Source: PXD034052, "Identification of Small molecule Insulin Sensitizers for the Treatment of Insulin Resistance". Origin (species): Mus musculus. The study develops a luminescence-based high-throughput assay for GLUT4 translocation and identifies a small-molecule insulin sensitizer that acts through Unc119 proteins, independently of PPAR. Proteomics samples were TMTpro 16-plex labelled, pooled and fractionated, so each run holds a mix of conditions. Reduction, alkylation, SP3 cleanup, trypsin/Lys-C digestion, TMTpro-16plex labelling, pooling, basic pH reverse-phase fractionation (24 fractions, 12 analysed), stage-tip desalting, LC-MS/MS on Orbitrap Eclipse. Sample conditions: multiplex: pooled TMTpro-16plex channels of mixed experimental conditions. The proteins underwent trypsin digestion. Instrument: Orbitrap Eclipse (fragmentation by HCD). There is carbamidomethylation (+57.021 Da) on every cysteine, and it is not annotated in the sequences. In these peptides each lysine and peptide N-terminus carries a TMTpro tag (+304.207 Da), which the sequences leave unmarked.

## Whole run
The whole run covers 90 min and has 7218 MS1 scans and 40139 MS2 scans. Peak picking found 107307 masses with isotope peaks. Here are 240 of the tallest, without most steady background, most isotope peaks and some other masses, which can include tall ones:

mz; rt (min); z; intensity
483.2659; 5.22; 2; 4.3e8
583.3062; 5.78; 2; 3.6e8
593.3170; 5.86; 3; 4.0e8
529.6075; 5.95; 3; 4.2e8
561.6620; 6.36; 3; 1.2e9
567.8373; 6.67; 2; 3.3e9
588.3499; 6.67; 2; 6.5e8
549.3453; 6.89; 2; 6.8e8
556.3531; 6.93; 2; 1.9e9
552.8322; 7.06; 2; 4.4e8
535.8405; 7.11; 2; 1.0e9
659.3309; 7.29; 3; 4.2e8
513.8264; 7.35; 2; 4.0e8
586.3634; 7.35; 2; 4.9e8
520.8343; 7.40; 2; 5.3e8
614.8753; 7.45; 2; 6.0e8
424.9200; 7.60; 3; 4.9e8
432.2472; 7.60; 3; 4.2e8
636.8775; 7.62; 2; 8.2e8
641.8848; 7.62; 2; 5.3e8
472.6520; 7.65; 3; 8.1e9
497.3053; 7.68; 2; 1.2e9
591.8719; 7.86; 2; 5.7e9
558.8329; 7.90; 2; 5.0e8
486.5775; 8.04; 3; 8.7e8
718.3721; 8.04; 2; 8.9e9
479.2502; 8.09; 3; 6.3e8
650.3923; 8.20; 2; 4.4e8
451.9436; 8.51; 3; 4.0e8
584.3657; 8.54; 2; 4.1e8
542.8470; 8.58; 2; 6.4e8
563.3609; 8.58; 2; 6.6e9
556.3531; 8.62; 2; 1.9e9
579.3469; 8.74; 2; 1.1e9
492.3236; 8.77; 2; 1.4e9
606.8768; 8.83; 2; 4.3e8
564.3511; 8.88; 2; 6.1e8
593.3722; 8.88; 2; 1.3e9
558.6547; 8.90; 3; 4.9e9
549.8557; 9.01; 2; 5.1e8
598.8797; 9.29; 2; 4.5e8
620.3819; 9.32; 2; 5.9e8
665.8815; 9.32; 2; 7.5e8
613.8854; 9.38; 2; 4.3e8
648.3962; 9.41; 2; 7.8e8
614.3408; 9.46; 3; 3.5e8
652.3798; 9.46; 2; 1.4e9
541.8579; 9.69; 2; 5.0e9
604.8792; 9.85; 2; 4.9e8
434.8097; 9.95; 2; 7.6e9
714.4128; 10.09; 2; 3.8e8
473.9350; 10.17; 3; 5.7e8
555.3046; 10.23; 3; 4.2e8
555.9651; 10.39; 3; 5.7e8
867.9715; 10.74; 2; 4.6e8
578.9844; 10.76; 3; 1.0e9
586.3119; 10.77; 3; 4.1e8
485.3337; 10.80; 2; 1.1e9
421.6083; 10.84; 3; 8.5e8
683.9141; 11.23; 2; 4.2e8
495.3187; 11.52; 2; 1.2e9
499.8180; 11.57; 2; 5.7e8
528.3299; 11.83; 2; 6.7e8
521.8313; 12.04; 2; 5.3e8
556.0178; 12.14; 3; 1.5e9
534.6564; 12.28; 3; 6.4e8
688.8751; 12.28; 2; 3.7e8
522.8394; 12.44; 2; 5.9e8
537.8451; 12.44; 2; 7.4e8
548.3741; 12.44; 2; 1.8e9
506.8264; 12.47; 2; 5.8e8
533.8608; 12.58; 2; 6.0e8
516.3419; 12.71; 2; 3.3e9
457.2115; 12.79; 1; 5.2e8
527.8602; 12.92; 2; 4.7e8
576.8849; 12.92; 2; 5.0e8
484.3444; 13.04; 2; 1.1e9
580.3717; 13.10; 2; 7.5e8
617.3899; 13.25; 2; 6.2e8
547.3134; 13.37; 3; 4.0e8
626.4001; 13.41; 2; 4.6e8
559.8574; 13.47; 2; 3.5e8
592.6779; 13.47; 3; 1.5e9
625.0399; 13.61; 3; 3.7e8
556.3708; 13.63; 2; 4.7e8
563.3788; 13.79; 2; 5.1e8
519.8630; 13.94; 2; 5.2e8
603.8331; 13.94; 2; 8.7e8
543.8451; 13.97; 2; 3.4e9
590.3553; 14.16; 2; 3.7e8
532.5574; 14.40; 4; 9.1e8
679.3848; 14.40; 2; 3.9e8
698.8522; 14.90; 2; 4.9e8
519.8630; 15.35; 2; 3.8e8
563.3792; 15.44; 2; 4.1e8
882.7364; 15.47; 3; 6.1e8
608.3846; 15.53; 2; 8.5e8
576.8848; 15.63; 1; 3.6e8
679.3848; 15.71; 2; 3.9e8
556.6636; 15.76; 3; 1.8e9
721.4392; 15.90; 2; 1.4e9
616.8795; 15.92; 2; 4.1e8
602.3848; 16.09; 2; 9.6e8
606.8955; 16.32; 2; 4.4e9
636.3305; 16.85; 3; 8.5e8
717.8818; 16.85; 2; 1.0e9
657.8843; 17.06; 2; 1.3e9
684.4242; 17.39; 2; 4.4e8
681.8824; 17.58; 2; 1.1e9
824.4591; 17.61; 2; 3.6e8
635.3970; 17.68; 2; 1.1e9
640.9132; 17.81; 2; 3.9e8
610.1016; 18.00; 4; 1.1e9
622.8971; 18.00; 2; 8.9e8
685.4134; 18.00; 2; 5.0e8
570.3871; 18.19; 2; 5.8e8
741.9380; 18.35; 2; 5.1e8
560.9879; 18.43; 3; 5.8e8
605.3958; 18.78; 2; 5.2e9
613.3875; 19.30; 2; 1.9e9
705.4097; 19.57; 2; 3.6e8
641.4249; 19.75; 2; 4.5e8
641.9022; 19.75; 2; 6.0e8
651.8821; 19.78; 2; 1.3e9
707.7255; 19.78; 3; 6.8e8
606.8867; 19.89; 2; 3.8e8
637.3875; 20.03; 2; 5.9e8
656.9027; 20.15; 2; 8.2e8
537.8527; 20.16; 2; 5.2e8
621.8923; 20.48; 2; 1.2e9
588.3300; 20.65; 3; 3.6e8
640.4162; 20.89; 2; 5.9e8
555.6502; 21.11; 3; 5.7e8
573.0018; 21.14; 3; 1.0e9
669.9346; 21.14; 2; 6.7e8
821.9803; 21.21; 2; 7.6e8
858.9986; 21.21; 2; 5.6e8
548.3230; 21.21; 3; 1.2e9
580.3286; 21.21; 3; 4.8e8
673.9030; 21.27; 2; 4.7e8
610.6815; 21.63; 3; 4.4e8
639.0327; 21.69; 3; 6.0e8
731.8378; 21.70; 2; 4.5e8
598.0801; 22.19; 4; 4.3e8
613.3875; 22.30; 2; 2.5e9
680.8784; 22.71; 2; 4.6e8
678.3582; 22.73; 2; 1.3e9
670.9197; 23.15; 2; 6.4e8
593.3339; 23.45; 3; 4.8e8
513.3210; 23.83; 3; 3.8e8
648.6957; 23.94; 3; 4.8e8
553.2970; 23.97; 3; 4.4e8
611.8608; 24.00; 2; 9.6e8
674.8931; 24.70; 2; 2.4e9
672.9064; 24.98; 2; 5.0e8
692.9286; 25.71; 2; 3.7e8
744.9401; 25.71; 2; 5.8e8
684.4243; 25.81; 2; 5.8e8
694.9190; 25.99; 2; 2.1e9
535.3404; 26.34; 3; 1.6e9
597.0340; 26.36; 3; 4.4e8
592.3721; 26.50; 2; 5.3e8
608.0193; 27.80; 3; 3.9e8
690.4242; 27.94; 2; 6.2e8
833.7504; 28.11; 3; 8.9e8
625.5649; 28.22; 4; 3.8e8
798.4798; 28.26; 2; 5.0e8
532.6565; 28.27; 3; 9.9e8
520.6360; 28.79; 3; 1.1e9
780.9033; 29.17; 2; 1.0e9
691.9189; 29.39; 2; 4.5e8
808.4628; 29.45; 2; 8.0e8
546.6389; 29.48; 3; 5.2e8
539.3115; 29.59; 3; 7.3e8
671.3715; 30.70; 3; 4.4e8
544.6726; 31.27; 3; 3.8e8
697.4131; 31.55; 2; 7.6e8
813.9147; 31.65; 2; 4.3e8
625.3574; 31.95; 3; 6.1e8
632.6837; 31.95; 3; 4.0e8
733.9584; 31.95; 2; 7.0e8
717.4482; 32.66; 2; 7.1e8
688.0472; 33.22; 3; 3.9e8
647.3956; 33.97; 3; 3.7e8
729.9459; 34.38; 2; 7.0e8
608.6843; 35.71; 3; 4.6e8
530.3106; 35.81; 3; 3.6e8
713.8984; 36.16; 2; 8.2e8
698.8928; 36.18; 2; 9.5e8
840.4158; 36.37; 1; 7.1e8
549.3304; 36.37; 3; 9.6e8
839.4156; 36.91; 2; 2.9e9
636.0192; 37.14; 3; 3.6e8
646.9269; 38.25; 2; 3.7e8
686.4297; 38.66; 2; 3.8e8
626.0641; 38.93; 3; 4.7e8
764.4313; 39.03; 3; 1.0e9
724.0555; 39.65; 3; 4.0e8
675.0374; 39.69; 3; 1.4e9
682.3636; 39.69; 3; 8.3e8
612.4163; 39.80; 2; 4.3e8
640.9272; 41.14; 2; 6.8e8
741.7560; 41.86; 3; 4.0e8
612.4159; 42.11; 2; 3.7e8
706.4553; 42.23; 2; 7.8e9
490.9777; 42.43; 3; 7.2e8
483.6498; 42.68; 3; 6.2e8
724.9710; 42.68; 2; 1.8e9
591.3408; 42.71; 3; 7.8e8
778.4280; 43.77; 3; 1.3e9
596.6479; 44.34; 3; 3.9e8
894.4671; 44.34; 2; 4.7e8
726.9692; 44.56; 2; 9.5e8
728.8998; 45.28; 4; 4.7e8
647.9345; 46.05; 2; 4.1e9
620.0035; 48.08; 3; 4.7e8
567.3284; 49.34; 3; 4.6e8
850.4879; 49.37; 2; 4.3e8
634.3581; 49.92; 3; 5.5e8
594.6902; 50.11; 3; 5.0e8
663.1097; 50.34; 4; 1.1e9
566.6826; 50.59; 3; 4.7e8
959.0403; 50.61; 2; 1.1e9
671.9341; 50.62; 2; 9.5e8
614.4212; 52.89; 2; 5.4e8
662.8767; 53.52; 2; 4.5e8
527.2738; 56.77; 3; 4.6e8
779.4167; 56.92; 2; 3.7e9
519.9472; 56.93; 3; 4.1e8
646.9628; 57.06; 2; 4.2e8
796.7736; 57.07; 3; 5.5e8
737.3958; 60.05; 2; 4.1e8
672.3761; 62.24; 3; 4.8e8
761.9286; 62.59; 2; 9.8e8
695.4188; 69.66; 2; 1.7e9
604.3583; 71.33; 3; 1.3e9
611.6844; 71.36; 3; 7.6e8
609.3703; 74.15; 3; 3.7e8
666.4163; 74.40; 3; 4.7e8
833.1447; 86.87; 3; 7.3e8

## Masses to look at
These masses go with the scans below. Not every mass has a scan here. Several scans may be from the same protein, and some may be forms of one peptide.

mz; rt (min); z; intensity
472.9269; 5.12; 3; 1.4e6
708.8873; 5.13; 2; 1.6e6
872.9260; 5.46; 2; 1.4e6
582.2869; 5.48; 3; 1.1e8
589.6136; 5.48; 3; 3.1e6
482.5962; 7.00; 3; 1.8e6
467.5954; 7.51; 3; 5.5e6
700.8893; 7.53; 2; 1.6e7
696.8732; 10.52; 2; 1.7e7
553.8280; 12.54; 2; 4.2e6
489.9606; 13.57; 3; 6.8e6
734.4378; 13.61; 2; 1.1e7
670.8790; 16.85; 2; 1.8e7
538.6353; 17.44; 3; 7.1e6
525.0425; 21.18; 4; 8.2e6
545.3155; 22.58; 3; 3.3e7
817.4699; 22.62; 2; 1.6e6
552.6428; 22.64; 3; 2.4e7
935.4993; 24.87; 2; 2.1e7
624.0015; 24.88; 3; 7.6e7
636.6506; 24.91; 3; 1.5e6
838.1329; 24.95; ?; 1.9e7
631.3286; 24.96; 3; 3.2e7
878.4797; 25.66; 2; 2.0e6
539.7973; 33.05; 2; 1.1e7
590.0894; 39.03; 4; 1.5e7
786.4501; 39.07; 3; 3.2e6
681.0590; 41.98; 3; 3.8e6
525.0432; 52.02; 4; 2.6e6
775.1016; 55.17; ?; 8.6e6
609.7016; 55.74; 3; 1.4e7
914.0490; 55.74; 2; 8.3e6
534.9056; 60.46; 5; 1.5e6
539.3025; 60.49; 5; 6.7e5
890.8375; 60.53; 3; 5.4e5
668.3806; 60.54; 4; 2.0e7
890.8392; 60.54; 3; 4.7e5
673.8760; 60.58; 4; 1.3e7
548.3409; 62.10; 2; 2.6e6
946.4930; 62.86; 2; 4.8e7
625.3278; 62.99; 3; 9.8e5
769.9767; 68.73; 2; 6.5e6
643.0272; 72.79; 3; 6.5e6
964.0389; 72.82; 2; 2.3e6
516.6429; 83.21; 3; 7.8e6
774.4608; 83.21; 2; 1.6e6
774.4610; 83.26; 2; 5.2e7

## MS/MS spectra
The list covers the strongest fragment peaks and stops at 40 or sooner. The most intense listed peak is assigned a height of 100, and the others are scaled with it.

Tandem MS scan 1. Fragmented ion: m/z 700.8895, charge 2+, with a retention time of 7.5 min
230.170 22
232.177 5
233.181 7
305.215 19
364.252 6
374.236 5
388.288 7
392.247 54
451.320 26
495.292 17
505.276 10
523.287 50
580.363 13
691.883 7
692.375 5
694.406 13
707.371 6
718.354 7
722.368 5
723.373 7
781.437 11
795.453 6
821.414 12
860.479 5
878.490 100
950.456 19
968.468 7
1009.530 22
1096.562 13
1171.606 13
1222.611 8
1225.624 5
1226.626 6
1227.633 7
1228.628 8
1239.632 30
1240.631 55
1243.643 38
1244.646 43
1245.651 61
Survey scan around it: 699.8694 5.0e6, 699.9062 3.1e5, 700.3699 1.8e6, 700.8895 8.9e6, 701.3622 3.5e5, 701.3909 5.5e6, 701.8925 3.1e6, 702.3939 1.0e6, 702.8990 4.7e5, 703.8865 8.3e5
Leading candidate: SMPSNEK (near certain, 99%)
From: Protein ERGIC-53 (Lman1, Q9D0F3)
Peaks accounted for: 305.215 intact tag, 364.252 a1, 392.247 b1, 451.320 y1, 495.292 a2, 523.287 b2, 580.363 y2, 691.883 precursor-18^2, 692.375 precursor-17^2, 694.406 y3, 707.371 b4, 781.437 y4, 821.414 b5, 860.479 y5-18, 878.490 y5, 950.456 b6, 1009.530 y6

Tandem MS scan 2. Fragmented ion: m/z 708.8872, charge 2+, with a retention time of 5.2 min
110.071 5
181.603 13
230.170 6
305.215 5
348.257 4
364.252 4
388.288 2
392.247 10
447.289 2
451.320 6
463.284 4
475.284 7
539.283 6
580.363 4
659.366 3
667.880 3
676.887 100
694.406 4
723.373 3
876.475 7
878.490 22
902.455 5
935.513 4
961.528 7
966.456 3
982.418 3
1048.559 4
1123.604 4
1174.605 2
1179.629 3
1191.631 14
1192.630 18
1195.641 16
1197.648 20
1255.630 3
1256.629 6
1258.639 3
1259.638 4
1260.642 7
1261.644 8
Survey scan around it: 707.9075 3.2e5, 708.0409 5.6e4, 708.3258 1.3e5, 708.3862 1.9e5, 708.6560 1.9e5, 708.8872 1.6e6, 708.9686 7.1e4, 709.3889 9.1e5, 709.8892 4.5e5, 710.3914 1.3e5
Relative to scan 1, this peptide measures about 16.00 Da heavier. Shared peaks include scan 1's b1, y1, y2, y3 and y5. Moved by the same mass: scan 1's b2 to 539.283, b4 to 723.373, b6 to 966.456.
Leading candidate: SM(ox)PSNEK (near certain, 99%)
From: Protein ERGIC-53 (Lman1, Q9D0F3)
Peaks accounted for: 305.215 intact tag, 364.252 a1, 392.247 b1, 451.320 y1, 475.284 b2-64, 539.283 b2, 580.363 y2, 659.366 b4-64, 676.887 precursor-64^2, 694.406 y3, 723.373 b4, 878.490 y5, 902.455 b6-64, 961.528 y6-64, 966.456 b6

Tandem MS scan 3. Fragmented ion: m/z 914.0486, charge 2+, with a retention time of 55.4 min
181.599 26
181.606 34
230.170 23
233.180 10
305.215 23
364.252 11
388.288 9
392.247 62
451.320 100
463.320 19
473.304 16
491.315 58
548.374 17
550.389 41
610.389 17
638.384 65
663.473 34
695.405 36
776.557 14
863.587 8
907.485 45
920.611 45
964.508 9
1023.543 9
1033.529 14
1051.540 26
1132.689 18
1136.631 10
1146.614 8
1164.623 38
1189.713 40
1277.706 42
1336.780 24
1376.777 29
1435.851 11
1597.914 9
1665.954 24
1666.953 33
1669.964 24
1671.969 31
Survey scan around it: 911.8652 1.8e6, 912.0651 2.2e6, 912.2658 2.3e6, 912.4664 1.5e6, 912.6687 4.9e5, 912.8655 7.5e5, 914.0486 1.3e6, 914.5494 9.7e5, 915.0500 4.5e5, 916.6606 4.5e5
Leading candidate: SVFGPDGSLLVK (near certain, 99%)
From: Omega-amidase NIT2 (Nit2, Q9JHW2)
Peaks accounted for: 305.215 intact tag, 364.252 a1, 392.247 b1, 451.320 y1, 463.320 a2, 473.304 b2-18, 491.315 b2, 550.389 y2, 610.389 a3, 638.384 b3, 663.473 y3, 695.405 b4, 776.557 y4, 863.587 y5, 907.485 b6, 920.611 y6, 964.508 b7, 1023.543 a8, 1033.529 b8-18, 1051.540 b8, 1132.689 y8, 1136.631 a9, 1146.614 b9-18, 1164.623 b9, 1189.713 y9, 1277.706 b10, 1336.780 y10, 1376.777 b11, 1435.851 y11

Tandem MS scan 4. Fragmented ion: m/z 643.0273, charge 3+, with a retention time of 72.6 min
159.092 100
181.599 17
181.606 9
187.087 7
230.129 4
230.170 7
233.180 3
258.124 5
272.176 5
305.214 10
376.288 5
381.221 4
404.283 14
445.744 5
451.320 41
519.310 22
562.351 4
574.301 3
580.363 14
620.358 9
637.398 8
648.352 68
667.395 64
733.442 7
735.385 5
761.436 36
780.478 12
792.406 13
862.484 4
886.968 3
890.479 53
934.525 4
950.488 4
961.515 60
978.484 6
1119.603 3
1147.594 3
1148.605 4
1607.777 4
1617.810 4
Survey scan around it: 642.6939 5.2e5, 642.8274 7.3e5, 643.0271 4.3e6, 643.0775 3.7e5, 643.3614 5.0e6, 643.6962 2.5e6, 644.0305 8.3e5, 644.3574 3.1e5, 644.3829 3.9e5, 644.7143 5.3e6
Leading candidate: VDEIEAWISEK (near certain, 99%)
From: Spectrin alpha chain, non-erythrocytic 1 (Sptan1, P16546)
Peaks accounted for: 159.092 imm W, 230.129 int. AW-28, 258.124 int. AW, 305.214 intact tag, 376.288 a1, 404.283 b1, 451.320 y1, 519.310 b2, 562.351 y2-18, 580.363 y2, 620.358 a3, 648.352 b3, 667.395 y3, 733.442 a4, 761.436 b4, 780.478 y4, 862.484 a5, 890.479 b5, 961.515 b6, 1119.603 a7, 1147.594 b7, 1148.605 b7 13C

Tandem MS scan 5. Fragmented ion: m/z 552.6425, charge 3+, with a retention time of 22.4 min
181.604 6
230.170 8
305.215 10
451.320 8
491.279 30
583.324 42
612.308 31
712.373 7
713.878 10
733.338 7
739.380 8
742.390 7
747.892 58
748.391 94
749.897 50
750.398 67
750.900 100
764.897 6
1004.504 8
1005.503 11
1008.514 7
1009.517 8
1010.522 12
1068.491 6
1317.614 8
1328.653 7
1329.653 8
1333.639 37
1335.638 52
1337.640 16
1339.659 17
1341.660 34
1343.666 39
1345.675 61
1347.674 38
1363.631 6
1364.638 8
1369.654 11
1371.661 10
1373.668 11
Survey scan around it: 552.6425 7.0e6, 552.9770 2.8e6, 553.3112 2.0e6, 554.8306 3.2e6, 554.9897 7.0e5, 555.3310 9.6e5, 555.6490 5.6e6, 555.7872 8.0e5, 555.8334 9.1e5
Leading candidate: no reliable match

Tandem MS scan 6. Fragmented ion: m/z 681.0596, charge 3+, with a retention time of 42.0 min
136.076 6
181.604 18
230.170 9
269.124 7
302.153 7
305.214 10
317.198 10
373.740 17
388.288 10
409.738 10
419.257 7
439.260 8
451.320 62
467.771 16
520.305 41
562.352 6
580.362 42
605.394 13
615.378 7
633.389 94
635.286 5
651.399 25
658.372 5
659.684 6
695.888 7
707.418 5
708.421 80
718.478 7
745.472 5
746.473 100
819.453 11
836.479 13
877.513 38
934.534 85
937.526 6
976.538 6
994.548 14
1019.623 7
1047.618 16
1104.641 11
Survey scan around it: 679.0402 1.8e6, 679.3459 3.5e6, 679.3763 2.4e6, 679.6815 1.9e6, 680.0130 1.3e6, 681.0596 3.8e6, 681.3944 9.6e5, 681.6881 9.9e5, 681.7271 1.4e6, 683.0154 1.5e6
Leading candidate: NTLIMGLGTQGAEK (near certain, 99%)
From: E3 ubiquitin-protein ligase MIB1 (Mib1, Q80SY4)
Peaks accounted for: 302.153 int. IMG, 305.214 intact tag, 317.198 y3-18^2, 409.738 y5-18^2, 419.257 b1, 451.320 y1, 520.305 b2, 562.352 y2-18, 580.362 y2, 605.394 a3, 615.378 b3-18, 633.389 b3, 651.399 y3, 695.888 y11-18^2, 708.421 y4, 718.478 a4, 746.473 b4, 819.453 y5-17, 836.479 y5, 877.513 b5, 934.534 b6, 937.526 y6, 976.538 y7-18, 994.548 y7, 1019.623 a7, 1047.618 b7, 1104.641 b8

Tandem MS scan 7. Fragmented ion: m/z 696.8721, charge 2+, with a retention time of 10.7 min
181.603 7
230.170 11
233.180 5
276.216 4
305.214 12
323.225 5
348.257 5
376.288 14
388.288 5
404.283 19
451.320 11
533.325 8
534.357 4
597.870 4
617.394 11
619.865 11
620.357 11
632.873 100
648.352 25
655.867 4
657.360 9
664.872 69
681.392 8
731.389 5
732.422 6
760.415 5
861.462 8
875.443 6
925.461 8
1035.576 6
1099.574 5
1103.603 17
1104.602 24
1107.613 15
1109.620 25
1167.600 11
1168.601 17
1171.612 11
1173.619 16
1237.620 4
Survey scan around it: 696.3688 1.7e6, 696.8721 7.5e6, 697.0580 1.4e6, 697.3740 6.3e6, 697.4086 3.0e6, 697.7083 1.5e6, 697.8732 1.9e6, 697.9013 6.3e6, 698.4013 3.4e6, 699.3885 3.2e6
Leading candidate: not identified

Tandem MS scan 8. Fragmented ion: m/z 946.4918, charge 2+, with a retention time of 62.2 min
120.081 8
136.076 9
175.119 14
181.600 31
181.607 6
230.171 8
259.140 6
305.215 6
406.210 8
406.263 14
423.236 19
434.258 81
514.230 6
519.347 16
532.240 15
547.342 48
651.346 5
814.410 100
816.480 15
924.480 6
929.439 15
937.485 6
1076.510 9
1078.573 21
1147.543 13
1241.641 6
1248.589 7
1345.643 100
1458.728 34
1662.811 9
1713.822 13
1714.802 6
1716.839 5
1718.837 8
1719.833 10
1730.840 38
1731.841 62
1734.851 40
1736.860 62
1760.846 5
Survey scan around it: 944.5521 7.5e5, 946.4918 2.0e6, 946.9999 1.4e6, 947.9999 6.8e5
Leading candidate: ELPTAFDYVEFTR (near certain, 99%)
From: Spectrin alpha chain, non-erythrocytic 1 (Sptan1, P16546)
Peaks accounted for: 120.081 imm F, 136.076 imm Y, 175.119 y1, 259.140 y2-17, 305.215 intact tag, 406.210 y3-17, 406.263 a1, 423.236 y3, 434.258 b1, 519.347 a2, 532.240 int. PTAFD, 547.342 b2, 651.346 y5, 814.410 y6, 816.480 b5, 929.439 y7, 937.485 precursor-18^2, 1076.510 y8, 1078.573 b7, 1147.543 y9, 1241.641 b8, 1248.589 y10, 1345.643 y11, 1458.728 y12

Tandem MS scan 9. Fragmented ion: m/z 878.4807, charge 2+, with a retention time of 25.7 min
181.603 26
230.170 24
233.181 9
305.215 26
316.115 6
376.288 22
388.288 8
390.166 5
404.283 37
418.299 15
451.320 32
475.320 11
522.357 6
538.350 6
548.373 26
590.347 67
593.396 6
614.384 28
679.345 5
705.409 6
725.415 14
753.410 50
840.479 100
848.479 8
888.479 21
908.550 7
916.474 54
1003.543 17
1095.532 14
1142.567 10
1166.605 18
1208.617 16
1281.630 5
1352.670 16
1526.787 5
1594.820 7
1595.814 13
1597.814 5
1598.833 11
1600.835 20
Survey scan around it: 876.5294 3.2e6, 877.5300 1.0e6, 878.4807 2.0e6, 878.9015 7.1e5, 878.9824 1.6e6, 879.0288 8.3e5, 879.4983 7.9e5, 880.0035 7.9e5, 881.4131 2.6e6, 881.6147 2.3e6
Leading candidate: VADYYPEYK (near certain, 99%)
From: V-type proton ATPase subunit d 1 (Atp6v0d1, P51863)
Peaks accounted for: 305.215 intact tag, 376.288 a1, 390.166 int. YPE, 404.283 b1, 451.320 y1, 475.320 b2, 590.347 b3, 614.384 y2, 725.415 y3-18, 753.410 b4, 840.479 y4, 888.479 a5, 916.474 b5, 1003.543 y5, 1142.567 b7, 1166.605 y6, 1281.630 y7, 1352.670 y8

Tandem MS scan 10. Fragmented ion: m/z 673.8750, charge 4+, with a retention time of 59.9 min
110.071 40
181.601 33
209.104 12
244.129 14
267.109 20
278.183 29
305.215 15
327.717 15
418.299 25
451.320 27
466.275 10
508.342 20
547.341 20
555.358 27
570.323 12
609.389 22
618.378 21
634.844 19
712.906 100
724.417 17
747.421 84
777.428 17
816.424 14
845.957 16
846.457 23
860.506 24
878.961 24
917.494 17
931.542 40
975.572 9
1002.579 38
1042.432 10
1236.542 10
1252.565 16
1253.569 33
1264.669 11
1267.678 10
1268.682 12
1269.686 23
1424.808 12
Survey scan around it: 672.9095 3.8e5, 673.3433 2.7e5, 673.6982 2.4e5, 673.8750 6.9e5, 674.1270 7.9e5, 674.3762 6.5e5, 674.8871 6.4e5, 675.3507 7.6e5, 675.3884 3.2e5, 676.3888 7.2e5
Leading candidate: none found

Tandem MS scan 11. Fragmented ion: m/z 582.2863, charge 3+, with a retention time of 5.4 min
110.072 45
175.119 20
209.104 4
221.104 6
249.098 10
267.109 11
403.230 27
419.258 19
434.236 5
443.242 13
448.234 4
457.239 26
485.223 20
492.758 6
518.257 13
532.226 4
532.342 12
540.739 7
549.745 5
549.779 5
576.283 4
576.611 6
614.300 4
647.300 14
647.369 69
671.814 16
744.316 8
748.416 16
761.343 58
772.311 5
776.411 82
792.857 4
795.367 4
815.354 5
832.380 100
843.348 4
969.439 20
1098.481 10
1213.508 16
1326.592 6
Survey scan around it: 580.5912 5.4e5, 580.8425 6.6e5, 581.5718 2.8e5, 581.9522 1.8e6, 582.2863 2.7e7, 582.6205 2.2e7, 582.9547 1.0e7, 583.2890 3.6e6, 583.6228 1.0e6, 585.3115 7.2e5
Leading candidate: NIDEHANEDVER (near certain, 99%)
From: Ras-related protein Rab-10 (Rab10, P61027)
Peaks accounted for: 110.072 imm H, 175.119 y1, 209.104 int. HA, 249.098 int. EH-18, 267.109 int. EH, 403.230 y3, 419.258 b1, 448.234 b5-18^2, 457.239 b5^2, 485.223 y8^2, 492.758 b6^2, 518.257 y4, 532.342 b2, 540.739 y9-18^2, 549.745 y9^2, 549.779 b7^2, 576.283 precursor-18^3, 576.611 precursor-17^3, 614.300 b8^2, 647.300 y5, 647.369 b3, 671.814 b9^2, 744.316 y6-17, 748.416 a4, 761.343 y6, 776.411 b4, 815.354 y7-17, 832.380 y7, 969.439 y8, 1098.481 y9, 1213.508 y10, 1326.592 y11

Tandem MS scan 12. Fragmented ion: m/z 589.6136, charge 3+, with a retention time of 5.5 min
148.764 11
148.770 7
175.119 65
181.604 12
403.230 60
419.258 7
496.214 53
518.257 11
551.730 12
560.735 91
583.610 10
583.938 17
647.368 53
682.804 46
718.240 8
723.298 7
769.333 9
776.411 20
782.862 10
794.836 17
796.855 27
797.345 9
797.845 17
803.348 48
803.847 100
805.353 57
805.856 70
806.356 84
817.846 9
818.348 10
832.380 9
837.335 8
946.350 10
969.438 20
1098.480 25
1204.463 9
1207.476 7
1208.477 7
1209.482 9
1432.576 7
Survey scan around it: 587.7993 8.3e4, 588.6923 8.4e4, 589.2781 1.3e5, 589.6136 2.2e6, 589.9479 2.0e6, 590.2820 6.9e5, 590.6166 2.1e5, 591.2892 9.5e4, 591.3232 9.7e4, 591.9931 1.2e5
Relative to scan 11, the neutral mass is about 21.98 Da heavier. Recurring here: scan 11's b1, b3, y1, y3, y4, y7 and y8. Moved by the same mass, divided by the ion's charge: scan 11's b9^2 to 682.804, y9^2 to 560.735.
Leading candidate: NIDEHANEDVER, carrying a sodium ion in place of a proton (+21.982 Da) at an undetermined site (very likely, 90%)
From: Ras-related protein Rab-10 (Rab10, P61027)
Peaks accounted for: 175.119 y1, 403.230 y3, 419.258 b1, 518.257 y4, 551.730 y9-18^2, 560.735 y9^2, 583.610 precursor-18^3, 583.938 precursor-17^3, 647.368 b3, 682.804 b9^2, 796.855 b11^2, 832.380 y7, 969.438 y8

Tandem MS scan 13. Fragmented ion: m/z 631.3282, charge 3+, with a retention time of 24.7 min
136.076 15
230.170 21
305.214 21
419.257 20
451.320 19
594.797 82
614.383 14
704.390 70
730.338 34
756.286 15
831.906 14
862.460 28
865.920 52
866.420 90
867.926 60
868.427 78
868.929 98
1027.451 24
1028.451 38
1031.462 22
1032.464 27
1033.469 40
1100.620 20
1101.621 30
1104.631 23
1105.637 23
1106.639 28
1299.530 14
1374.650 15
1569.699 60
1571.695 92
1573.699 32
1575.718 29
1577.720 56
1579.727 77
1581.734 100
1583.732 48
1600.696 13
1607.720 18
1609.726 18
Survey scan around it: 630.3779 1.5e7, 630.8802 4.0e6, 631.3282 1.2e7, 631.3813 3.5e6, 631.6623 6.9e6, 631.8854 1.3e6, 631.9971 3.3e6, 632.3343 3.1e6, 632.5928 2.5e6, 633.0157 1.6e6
Leading candidate: no peptide assigned

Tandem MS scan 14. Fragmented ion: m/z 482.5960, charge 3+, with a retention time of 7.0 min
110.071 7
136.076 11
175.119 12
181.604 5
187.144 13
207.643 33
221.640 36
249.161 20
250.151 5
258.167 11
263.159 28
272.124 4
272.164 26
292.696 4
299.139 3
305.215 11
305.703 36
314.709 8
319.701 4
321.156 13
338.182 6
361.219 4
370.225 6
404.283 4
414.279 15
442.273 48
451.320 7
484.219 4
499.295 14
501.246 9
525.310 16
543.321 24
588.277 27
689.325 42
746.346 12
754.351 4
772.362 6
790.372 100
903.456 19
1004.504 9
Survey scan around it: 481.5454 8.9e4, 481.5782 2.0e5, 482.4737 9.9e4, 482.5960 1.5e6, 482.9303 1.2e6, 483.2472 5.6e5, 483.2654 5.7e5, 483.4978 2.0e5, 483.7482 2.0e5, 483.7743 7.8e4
Leading candidate: HTITTSYYR (near certain, 99%)
From: Ras-related protein Rab-10 (Rab10, P61027)
Peaks accounted for: 110.071 imm H, 136.076 imm Y, 175.119 y1, 221.640 b1^2, 263.159 b2-18^2, 272.164 b2^2, 305.215 intact tag, 319.701 b3-18^2, 321.156 y2-17, 338.182 y2, 370.225 b4-18^2, 414.279 a1, 442.273 b1, 484.219 y3-17, 501.246 y3, 525.310 b2-18, 543.321 b2, 588.277 y4, 689.325 y5, 772.362 y6-18, 790.372 y6, 903.456 y7, 1004.504 y8

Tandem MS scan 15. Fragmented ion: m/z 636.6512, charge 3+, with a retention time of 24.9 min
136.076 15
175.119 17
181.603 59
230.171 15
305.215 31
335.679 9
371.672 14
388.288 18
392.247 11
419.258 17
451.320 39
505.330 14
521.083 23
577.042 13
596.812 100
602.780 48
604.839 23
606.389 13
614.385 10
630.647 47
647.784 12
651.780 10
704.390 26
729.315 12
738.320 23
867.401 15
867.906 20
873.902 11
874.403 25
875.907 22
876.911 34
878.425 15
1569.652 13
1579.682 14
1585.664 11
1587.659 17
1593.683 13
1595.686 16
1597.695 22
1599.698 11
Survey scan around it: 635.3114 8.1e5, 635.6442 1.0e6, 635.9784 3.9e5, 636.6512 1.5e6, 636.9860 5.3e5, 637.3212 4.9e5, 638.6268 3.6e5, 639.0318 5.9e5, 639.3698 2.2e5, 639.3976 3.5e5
Leading candidate: NVADYYPEYK + a calcium ion in place of two protons (+37.947 Da) (site open) (very likely, 90%)
From: V-type proton ATPase subunit d 1 (Atp6v0d1, P51863)
Peaks accounted for: 136.076 imm Y, 305.215 intact tag, 419.258 b1, 451.320 y1, 602.780 y6^2, 614.385 y2, 630.647 precursor-18^3, 651.780 y7-17^2, 704.390 b4, 878.425 y4

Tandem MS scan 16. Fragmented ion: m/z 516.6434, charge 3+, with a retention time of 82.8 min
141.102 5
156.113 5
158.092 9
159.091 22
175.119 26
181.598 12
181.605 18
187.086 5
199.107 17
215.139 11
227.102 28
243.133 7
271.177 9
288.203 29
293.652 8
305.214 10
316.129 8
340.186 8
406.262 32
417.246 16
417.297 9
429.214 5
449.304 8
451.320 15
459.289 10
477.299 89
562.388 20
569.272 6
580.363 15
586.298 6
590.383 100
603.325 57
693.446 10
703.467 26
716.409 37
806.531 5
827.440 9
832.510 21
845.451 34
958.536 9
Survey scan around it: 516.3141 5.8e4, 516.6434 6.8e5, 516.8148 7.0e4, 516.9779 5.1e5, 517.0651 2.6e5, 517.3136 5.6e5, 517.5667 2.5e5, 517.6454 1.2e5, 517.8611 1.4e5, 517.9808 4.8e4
Leading candidate: TALLELWELR (near certain, 99%)
From: Spectrin alpha chain, non-erythrocytic 1 (Sptan1, P16546)
Peaks accounted for: 158.092 y1-17, 159.091 imm W, 175.119 y1, 215.139 int. LE-28, 243.133 int. LE, 271.177 y2-17, 288.203 y2, 293.652 y4-17^2, 305.214 intact tag, 316.129 int. WE, 406.262 b1, 417.246 y3, 429.214 int. ELW, 449.304 a2, 459.289 b2-18, 477.299 b2, 562.388 a3, 586.298 y4-17, 590.383 b3, 603.325 y4, 703.467 b4, 716.409 y5, 827.440 y6-18, 832.510 b5, 845.451 y6, 958.536 y7

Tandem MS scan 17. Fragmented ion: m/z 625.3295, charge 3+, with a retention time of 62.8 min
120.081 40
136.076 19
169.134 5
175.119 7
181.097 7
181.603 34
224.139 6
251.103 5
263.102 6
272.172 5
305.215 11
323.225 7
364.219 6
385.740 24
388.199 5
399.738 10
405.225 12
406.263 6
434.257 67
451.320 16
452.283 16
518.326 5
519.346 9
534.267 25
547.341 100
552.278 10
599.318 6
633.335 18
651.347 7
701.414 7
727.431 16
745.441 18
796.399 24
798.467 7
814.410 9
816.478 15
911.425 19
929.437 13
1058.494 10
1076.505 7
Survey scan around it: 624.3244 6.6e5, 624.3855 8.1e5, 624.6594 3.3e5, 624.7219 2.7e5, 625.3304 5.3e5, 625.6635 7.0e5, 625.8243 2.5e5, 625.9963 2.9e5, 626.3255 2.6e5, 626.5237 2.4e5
Leading candidate: unidentified

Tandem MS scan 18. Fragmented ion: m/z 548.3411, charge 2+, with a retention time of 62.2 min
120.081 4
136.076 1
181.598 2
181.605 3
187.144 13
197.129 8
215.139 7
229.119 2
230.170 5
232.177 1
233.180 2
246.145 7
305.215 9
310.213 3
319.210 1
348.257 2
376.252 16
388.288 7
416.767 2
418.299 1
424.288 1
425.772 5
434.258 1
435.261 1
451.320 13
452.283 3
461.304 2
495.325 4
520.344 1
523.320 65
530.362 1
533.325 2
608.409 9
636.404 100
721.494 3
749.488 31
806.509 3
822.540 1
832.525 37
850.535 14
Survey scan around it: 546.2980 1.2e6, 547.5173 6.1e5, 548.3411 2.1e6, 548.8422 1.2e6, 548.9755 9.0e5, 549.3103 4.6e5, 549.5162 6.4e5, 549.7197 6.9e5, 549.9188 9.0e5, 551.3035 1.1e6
Leading candidate: AFIITIN (very likely, 95%)
From: V-type proton ATPase subunit d 1 (Atp6v0d1, P51863)
Peaks accounted for: 120.081 imm F, 187.144 int. IT-28, 197.129 int. IT-18, 215.139 int. IT, 229.119 y2-17, 246.145 y2, 305.215 intact tag, 348.257 a1, 376.252 b1, 495.325 a2, 523.320 b2, 608.409 a3, 636.404 b3, 721.494 a4, 749.488 b4, 822.540 a5, 832.525 b5-18, 850.535 b5

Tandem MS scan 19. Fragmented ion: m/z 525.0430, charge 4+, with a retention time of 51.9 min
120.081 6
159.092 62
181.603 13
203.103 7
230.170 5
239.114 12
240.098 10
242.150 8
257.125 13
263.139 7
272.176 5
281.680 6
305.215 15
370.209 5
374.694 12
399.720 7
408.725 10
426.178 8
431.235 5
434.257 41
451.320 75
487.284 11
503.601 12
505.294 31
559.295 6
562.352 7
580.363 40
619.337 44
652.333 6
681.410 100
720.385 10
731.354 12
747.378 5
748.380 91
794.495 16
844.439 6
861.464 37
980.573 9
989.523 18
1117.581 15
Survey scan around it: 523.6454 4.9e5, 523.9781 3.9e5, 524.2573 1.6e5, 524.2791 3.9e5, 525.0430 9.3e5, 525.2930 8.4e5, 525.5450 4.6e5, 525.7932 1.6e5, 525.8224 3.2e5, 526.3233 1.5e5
Leading candidate: EANELQQWITEK (near certain, 99%)
From: Spectrin alpha chain, non-erythrocytic 1 (Sptan1, P16546)
Peaks accounted for: 159.092 imm W, 242.150 int. LQ, 257.125 int. QQ, 281.680 y2-18^2, 305.215 intact tag, 370.209 int. LQQ, 434.257 b1, 451.320 y1, 487.284 b2-18, 505.294 b2, 562.352 y2-18, 580.363 y2, 619.337 b3, 681.410 y3, 720.385 a4, 731.354 b4-17, 748.380 b4, 794.495 y4, 844.439 b5-17, 861.464 b5, 980.573 y5, 989.523 b6, 1117.581 b7

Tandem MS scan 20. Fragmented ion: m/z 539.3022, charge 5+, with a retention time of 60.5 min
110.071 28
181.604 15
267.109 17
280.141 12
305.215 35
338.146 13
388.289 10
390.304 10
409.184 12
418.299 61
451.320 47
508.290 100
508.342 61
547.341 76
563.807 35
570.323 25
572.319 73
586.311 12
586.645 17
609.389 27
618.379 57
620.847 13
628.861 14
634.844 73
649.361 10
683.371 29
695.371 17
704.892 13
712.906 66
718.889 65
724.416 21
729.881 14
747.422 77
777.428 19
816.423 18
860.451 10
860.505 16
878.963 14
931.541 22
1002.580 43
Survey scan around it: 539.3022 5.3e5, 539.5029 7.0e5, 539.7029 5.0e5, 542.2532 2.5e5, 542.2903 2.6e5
Leading candidate: unknown

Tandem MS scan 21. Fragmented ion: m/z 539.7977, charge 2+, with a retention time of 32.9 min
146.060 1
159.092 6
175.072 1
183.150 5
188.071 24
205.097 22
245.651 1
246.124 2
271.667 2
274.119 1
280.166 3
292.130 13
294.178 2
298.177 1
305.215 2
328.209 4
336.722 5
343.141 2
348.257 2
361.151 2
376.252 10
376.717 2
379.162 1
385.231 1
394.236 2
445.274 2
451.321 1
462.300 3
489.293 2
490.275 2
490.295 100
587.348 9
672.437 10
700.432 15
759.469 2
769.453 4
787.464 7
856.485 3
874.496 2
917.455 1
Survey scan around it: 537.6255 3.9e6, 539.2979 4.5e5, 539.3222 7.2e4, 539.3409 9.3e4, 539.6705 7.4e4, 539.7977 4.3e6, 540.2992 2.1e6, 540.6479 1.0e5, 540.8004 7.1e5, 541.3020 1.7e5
Leading candidate: ANPISSW (near certain, 99%)
From: UPF0538 protein C2orf76 homolog (Q9CRW3)
Peaks accounted for: 159.092 imm W, 175.072 int. SS, 205.097 y1, 274.119 y2-18, 280.166 int. PIS-18, 292.130 y2, 298.177 int. PIS, 305.215 intact tag, 348.257 a1, 361.151 y3-18, 376.252 b1, 379.162 y3, 462.300 a2, 490.295 b2, 587.348 b3, 672.437 a4, 700.432 b4, 759.469 a5, 769.453 b5-18, 787.464 b5, 856.485 b6-18, 874.496 b6

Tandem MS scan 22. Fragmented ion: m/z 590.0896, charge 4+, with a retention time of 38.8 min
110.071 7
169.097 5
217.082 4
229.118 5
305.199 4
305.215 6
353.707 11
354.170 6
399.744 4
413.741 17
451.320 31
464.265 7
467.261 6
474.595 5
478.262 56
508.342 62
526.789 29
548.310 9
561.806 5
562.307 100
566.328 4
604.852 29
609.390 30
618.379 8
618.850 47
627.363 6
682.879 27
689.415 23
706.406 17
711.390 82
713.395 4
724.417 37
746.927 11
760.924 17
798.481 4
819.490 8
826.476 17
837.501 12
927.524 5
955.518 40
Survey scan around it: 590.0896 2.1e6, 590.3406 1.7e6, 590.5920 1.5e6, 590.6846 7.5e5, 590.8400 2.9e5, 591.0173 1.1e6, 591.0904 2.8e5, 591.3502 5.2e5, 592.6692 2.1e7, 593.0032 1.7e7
Leading candidate: ELAAHEPAIQGVLDTGK (near certain, 99%)
From: Spectrin alpha chain, non-erythrocytic 1 (Sptan1, P16546)
Peaks accounted for: 110.071 imm H, 169.097 int. PA, 217.082 int. DT, 229.118 int. LD, 305.199 y3^2, 305.215 intact tag, 353.707 y4-18^2, 413.741 b5^2, 451.320 y1, 467.261 int. PAIQG, 478.262 b6^2, 508.342 y2, 526.789 b7^2, 562.307 b8^2, 566.328 int. PAIQGV, 609.390 y3, 618.379 b3, 618.850 b9^2, 682.879 b10^2, 689.415 b4, 706.406 y4-18, 711.390 b11^2, 724.417 y4, 760.924 b12^2, 798.481 a5, 819.490 y5-18, 826.476 b5, 837.501 y5, 927.524 a6, 955.518 b6

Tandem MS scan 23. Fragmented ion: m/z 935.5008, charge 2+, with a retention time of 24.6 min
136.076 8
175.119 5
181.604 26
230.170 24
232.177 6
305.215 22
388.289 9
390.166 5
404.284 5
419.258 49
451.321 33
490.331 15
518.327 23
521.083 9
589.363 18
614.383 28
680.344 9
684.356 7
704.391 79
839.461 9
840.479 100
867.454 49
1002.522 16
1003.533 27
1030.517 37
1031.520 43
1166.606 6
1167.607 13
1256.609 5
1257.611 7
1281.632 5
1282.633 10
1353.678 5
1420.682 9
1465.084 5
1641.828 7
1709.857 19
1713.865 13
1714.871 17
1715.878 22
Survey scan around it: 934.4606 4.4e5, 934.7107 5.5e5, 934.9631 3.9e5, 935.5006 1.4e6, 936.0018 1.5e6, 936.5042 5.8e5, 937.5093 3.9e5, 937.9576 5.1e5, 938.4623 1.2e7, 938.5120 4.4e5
Compared with scan 15, this peptide measures about 37.94 Da lighter. The peaks in common include that scan's b1, b4, y1 and y2. Moved by the same mass: scan 15's y4 to 840.479.
Leading candidate: NVADYYPEYK (near certain, 99%)
From: V-type proton ATPase subunit d 1 (Atp6v0d1, P51863)
Peaks accounted for: 136.076 imm Y, 305.215 intact tag, 390.166 int. YPE, 419.258 b1, 451.321 y1, 490.331 a2, 518.327 b2, 589.363 b3, 614.383 y2, 704.391 b4, 839.461 a5, 840.479 y4, 867.454 b5, 1002.522 a6, 1003.533 y5, 1030.517 b6, 1031.520 b6 13C, 1166.606 y6, 1256.609 b8, 1257.611 b8 13C, 1281.632 y7

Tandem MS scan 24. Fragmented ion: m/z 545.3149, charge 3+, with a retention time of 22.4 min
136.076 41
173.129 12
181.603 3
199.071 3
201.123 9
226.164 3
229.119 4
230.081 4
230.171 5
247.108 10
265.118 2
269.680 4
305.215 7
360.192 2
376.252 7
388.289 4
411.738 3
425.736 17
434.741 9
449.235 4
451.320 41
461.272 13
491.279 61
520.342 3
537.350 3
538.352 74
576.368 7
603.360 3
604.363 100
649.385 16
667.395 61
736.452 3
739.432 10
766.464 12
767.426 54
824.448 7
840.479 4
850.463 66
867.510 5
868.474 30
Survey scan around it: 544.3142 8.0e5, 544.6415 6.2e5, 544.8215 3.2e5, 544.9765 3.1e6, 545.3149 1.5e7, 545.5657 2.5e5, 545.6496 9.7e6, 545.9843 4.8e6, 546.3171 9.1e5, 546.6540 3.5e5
Leading candidate: ADLYTVESK (near certain, 99%)
From: Omega-amidase NIT2 (Nit2, Q9JHW2)
Peaks accounted for: 136.076 imm Y, 173.129 int. TV-28, 201.123 int. TV, 226.164 y1^2, 229.119 int. DL, 247.108 int. YT-18, 265.118 int. YT, 269.680 y2^2, 305.215 intact tag, 376.252 b1, 451.320 y1, 491.279 b2, 520.342 y2-18, 538.352 y2, 576.368 a3, 604.363 b3, 649.385 y3-18, 667.395 y3, 739.432 a4, 766.464 y4, 767.426 b4, 840.479 a5, 850.463 b5-18, 867.510 y5, 868.474 b5

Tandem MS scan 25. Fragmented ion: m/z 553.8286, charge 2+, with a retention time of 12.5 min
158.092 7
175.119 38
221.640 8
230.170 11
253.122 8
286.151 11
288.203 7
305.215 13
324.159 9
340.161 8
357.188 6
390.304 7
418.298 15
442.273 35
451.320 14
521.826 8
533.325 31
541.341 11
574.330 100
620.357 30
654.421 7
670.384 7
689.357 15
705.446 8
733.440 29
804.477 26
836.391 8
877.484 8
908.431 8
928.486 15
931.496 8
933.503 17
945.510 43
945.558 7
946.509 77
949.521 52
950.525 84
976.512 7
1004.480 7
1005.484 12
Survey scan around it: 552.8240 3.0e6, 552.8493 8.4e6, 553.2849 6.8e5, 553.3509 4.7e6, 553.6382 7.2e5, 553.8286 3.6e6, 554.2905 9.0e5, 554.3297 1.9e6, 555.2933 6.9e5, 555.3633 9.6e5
Leading candidate: IDSLAQR (near certain, 98%)
From: Protein ERGIC-53 (Lman1, Q9D0F3)
Peaks accounted for: 158.092 y1-17, 175.119 y1, 286.151 y2-17, 305.215 intact tag, 357.188 y3-17, 390.304 a1, 418.298 b1, 533.325 b2, 574.330 y5, 620.357 b3, 689.357 y6, 705.446 a4, 733.440 b4, 804.477 b5

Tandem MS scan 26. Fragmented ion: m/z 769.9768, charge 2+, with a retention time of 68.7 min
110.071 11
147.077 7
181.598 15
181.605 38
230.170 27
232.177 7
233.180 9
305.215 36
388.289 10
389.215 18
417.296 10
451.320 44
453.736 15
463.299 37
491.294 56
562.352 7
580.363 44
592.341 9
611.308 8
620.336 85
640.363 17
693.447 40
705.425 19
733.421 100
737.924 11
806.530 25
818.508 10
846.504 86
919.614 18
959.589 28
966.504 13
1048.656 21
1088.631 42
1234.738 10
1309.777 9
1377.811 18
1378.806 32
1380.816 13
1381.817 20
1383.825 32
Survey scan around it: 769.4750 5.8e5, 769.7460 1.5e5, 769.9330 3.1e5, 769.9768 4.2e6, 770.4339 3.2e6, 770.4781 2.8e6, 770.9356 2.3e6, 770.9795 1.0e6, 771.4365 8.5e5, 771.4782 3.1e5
Leading candidate: WELLLEK (near certain, 99%)
From: Spectrin alpha chain, non-erythrocytic 1 (Sptan1, P16546)
Peaks accounted for: 305.215 intact tag, 451.320 y1, 463.299 a1, 491.294 b1, 562.352 y2-18, 580.363 y2, 592.341 a2, 620.336 b2, 693.447 y3, 705.425 a3, 733.421 b3, 806.530 y4, 818.508 a4, 846.504 b4, 919.614 y5, 959.589 b5, 1048.656 y6, 1088.631 b6

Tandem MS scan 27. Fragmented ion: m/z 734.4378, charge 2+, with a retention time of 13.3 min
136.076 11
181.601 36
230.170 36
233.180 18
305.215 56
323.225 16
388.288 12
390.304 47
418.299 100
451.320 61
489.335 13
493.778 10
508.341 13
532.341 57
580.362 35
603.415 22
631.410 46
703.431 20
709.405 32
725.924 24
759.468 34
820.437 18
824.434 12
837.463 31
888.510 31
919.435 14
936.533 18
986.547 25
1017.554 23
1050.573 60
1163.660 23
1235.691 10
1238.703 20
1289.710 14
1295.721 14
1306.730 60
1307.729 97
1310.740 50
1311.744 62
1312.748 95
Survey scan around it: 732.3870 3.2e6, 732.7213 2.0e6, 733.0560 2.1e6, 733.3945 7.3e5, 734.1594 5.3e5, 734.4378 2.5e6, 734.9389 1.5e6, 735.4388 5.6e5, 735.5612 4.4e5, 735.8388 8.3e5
Leading candidate: INVQEEK (near certain, 99%)
From: Spectrin alpha chain, non-erythrocytic 1 (Sptan1, P16546)
Peaks accounted for: 305.215 intact tag, 390.304 a1, 418.299 b1, 451.320 y1, 532.341 b2, 580.362 y2, 603.415 a3, 631.410 b3, 709.405 y3, 725.924 precursor-17^2, 759.468 b4, 820.437 y4-17, 837.463 y4, 888.510 b5, 936.533 y5, 1017.554 b6, 1050.573 y6

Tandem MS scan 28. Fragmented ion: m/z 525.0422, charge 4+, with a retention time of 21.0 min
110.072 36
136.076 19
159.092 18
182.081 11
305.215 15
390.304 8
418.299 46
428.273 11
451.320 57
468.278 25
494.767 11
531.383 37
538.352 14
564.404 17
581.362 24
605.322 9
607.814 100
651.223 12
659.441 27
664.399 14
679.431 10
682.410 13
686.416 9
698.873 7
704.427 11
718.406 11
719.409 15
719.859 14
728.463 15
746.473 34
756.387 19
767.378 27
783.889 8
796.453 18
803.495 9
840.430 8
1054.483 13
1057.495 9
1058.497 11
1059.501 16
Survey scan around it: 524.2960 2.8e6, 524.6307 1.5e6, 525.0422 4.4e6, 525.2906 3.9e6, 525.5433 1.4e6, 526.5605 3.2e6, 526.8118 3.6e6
Leading candidate: LIQSHPESAEDLK plus a sodium ion in place of a proton (+21.982 Da), site not determined (very likely, 90%)
From: Spectrin alpha chain, non-erythrocytic 1 (Sptan1, P16546)
Peaks accounted for: 110.072 imm H, 305.215 intact tag, 390.304 a1, 418.299 b1, 451.320 y1, 494.767 y6^2, 531.383 b2, 564.404 y2, 607.814 y8^2, 651.223 int. PESAED(na), 659.441 b3, 698.873 b10^2, 719.859 y10^2, 728.463 b4-18, 746.473 b4, 767.378 b11^2, 783.889 y11^2, 840.430 y12^2

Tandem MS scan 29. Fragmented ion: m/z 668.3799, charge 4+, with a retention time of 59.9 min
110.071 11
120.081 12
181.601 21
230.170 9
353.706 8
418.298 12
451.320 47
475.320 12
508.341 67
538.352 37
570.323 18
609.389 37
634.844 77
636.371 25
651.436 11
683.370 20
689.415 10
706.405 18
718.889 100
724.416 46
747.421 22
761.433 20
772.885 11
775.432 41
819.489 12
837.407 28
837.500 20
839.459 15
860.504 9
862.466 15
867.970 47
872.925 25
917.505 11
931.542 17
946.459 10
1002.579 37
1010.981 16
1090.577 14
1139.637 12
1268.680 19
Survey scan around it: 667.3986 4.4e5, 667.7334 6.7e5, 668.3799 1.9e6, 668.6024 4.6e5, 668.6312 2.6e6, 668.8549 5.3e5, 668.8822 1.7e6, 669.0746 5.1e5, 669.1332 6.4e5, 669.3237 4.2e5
Compared with scan 22, the neutral mass is about 313.16 Da heavier. Shared peaks include scan 22's y1, y2, y3, y4 and y5. Moved by the same mass, divided by the ion's charge: scan 22's b3 to 931.542 (b6 here), b4 to 1002.579 (b7 here), b5 to 1139.637 (b8 here), b5^2 to 570.323 (b8^2 here), b6 to 1268.680 (b9 here).
Leading candidate: LEAELAAHEPAIQGVLDTGK (near certain, 99%)
From: Spectrin alpha chain, non-erythrocytic 1 (Sptan1, P16546)
Peaks accounted for: 110.071 imm H, 353.706 y4-18^2, 418.298 b1, 451.320 y1, 508.341 y2, 570.323 b8^2, 609.389 y3, 634.844 b9^2, 683.370 b10^2, 706.405 y4-18, 718.889 b11^2, 724.416 y4, 747.421 b4, 775.432 b12^2, 819.489 y5-18, 837.500 y5, 839.459 b13^2, 860.504 b5, 867.970 b14^2, 917.505 b15^2, 931.542 b6, 1002.579 b7, 1139.637 b8, 1268.680 b9

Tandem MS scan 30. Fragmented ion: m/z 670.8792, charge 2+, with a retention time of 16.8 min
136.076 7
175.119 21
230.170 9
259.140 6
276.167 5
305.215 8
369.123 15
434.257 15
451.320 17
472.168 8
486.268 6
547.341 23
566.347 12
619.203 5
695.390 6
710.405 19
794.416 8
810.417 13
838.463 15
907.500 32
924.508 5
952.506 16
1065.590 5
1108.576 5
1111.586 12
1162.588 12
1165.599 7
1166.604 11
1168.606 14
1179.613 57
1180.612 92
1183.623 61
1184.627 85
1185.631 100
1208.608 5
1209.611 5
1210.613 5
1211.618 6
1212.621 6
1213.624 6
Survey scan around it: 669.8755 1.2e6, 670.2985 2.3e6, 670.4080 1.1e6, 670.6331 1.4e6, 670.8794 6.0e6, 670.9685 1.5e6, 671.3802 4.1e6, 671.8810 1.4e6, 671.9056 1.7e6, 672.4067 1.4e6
Leading candidate: ELYQNLTR (near certain, 99%)
From: Spectrin alpha chain, non-erythrocytic 1 (Sptan1, P16546)
Peaks accounted for: 136.076 imm Y, 175.119 y1, 259.140 y2-17, 276.167 y2, 305.215 intact tag, 434.257 b1, 486.268 y4-17, 547.341 b2, 710.405 b3, 794.416 y6, 838.463 b4, 907.500 y7, 924.508 a5, 952.506 b5, 1065.590 b6

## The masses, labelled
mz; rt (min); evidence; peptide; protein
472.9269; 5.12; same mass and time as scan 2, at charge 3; SM(ox)PSNEK; Lman1
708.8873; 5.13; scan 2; SM(ox)PSNEK; Lman1
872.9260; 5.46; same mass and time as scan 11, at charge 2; NIDEHANEDVER; Rab10
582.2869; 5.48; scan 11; NIDEHANEDVER; Rab10
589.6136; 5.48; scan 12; NIDEHANEDVER plus a sodium ion in place of a proton (+21.982 Da), site not determined; Rab10
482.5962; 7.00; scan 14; HTITTSYYR; Rab10
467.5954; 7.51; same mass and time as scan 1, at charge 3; SMPSNEK; Lman1
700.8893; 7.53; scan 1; SMPSNEK; Lman1
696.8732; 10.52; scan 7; unassigned; -
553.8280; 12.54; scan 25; IDSLAQR; Lman1
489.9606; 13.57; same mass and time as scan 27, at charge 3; INVQEEK; Sptan1
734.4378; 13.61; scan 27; INVQEEK; Sptan1
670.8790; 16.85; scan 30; ELYQNLTR; Sptan1
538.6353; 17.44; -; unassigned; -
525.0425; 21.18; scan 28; LIQSHPESAEDLK, carrying a sodium ion in place of a proton (+21.982 Da) at an undetermined site; Sptan1
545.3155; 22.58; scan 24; ADLYTVESK; Nit2
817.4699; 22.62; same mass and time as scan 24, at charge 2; ADLYTVESK; Nit2
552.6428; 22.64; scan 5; unassigned; -
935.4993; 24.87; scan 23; NVADYYPEYK; Atp6v0d1
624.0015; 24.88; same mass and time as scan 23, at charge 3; NVADYYPEYK; Atp6v0d1
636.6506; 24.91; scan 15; NVADYYPEYK with a calcium ion in place of two protons (+37.947 Da); the site is not settled; Atp6v0d1
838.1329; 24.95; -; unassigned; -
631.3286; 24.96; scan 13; unassigned; -
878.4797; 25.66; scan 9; VADYYPEYK; Atp6v0d1
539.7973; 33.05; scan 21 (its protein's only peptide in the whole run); ANPISSW; UPF0538 protein C2orf76 homolog (Q9CRW3) (rests on one peptide)
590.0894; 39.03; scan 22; ELAAHEPAIQGVLDTGK; Sptan1
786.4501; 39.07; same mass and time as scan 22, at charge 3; ELAAHEPAIQGVLDTGK; Sptan1
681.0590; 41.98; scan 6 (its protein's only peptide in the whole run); NTLIMGLGTQGAEK; Mib1 (rests on one peptide)
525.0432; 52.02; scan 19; EANELQQWITEK; Sptan1
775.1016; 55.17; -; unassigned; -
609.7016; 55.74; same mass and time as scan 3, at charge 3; SVFGPDGSLLVK; Nit2
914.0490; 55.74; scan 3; SVFGPDGSLLVK; Nit2
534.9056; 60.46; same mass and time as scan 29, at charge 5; LEAELAAHEPAIQGVLDTGK; Sptan1
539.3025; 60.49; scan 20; unassigned; -
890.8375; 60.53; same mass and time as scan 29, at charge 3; LEAELAAHEPAIQGVLDTGK; Sptan1
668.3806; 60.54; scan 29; LEAELAAHEPAIQGVLDTGK; Sptan1
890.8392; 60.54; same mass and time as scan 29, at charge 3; LEAELAAHEPAIQGVLDTGK; Sptan1
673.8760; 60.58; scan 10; unassigned; -
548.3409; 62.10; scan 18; AFIITIN; Atp6v0d1
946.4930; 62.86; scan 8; ELPTAFDYVEFTR; Sptan1
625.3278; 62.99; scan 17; unassigned; -
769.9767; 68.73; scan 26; WELLLEK; Sptan1
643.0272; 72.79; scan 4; VDEIEAWISEK; Sptan1
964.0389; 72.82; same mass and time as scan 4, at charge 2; VDEIEAWISEK; Sptan1
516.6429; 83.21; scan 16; TALLELWELR; Sptan1
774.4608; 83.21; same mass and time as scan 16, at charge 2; TALLELWELR; Sptan1
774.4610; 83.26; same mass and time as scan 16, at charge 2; TALLELWELR; Sptan1

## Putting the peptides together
- Scans 1, 2 and 25: 2 peptides of Protein ERGIC-53 (Lman1, Q9D0F3). These scans cover residues 457-470 of its 517 residues.
- Scans 3 and 24: 2 peptides of Omega-amidase NIT2 (Nit2, Q9JHW2). These scans cover residues 98-109 and 266-274 of its 276 residues.
- Scans 4, 8, 16, 19, 22, 26, 27, 28, 29 and 30: 10 peptides of Spectrin alpha chain, non-erythrocytic 1 (Sptan1, P16546). These scans cover residues 131-137, 450-459, 1099-1110, 1299-1311, 1494-1500, 1560-1570, 1809-1828, 2428-2435 and 2455-2467 of its 2472 residues.
- Scans 9, 15, 18 and 23: 3 peptides of V-type proton ATPase subunit d 1 (Atp6v0d1, P51863). These scans cover residues 220-226 and 266-275 of its 351 residues.
- Scans 11, 12 and 14: 2 peptides of Ras-related protein Rab-10 (Rab10, P61027). These scans cover residues 72-80 and 106-117 of its 200 residues.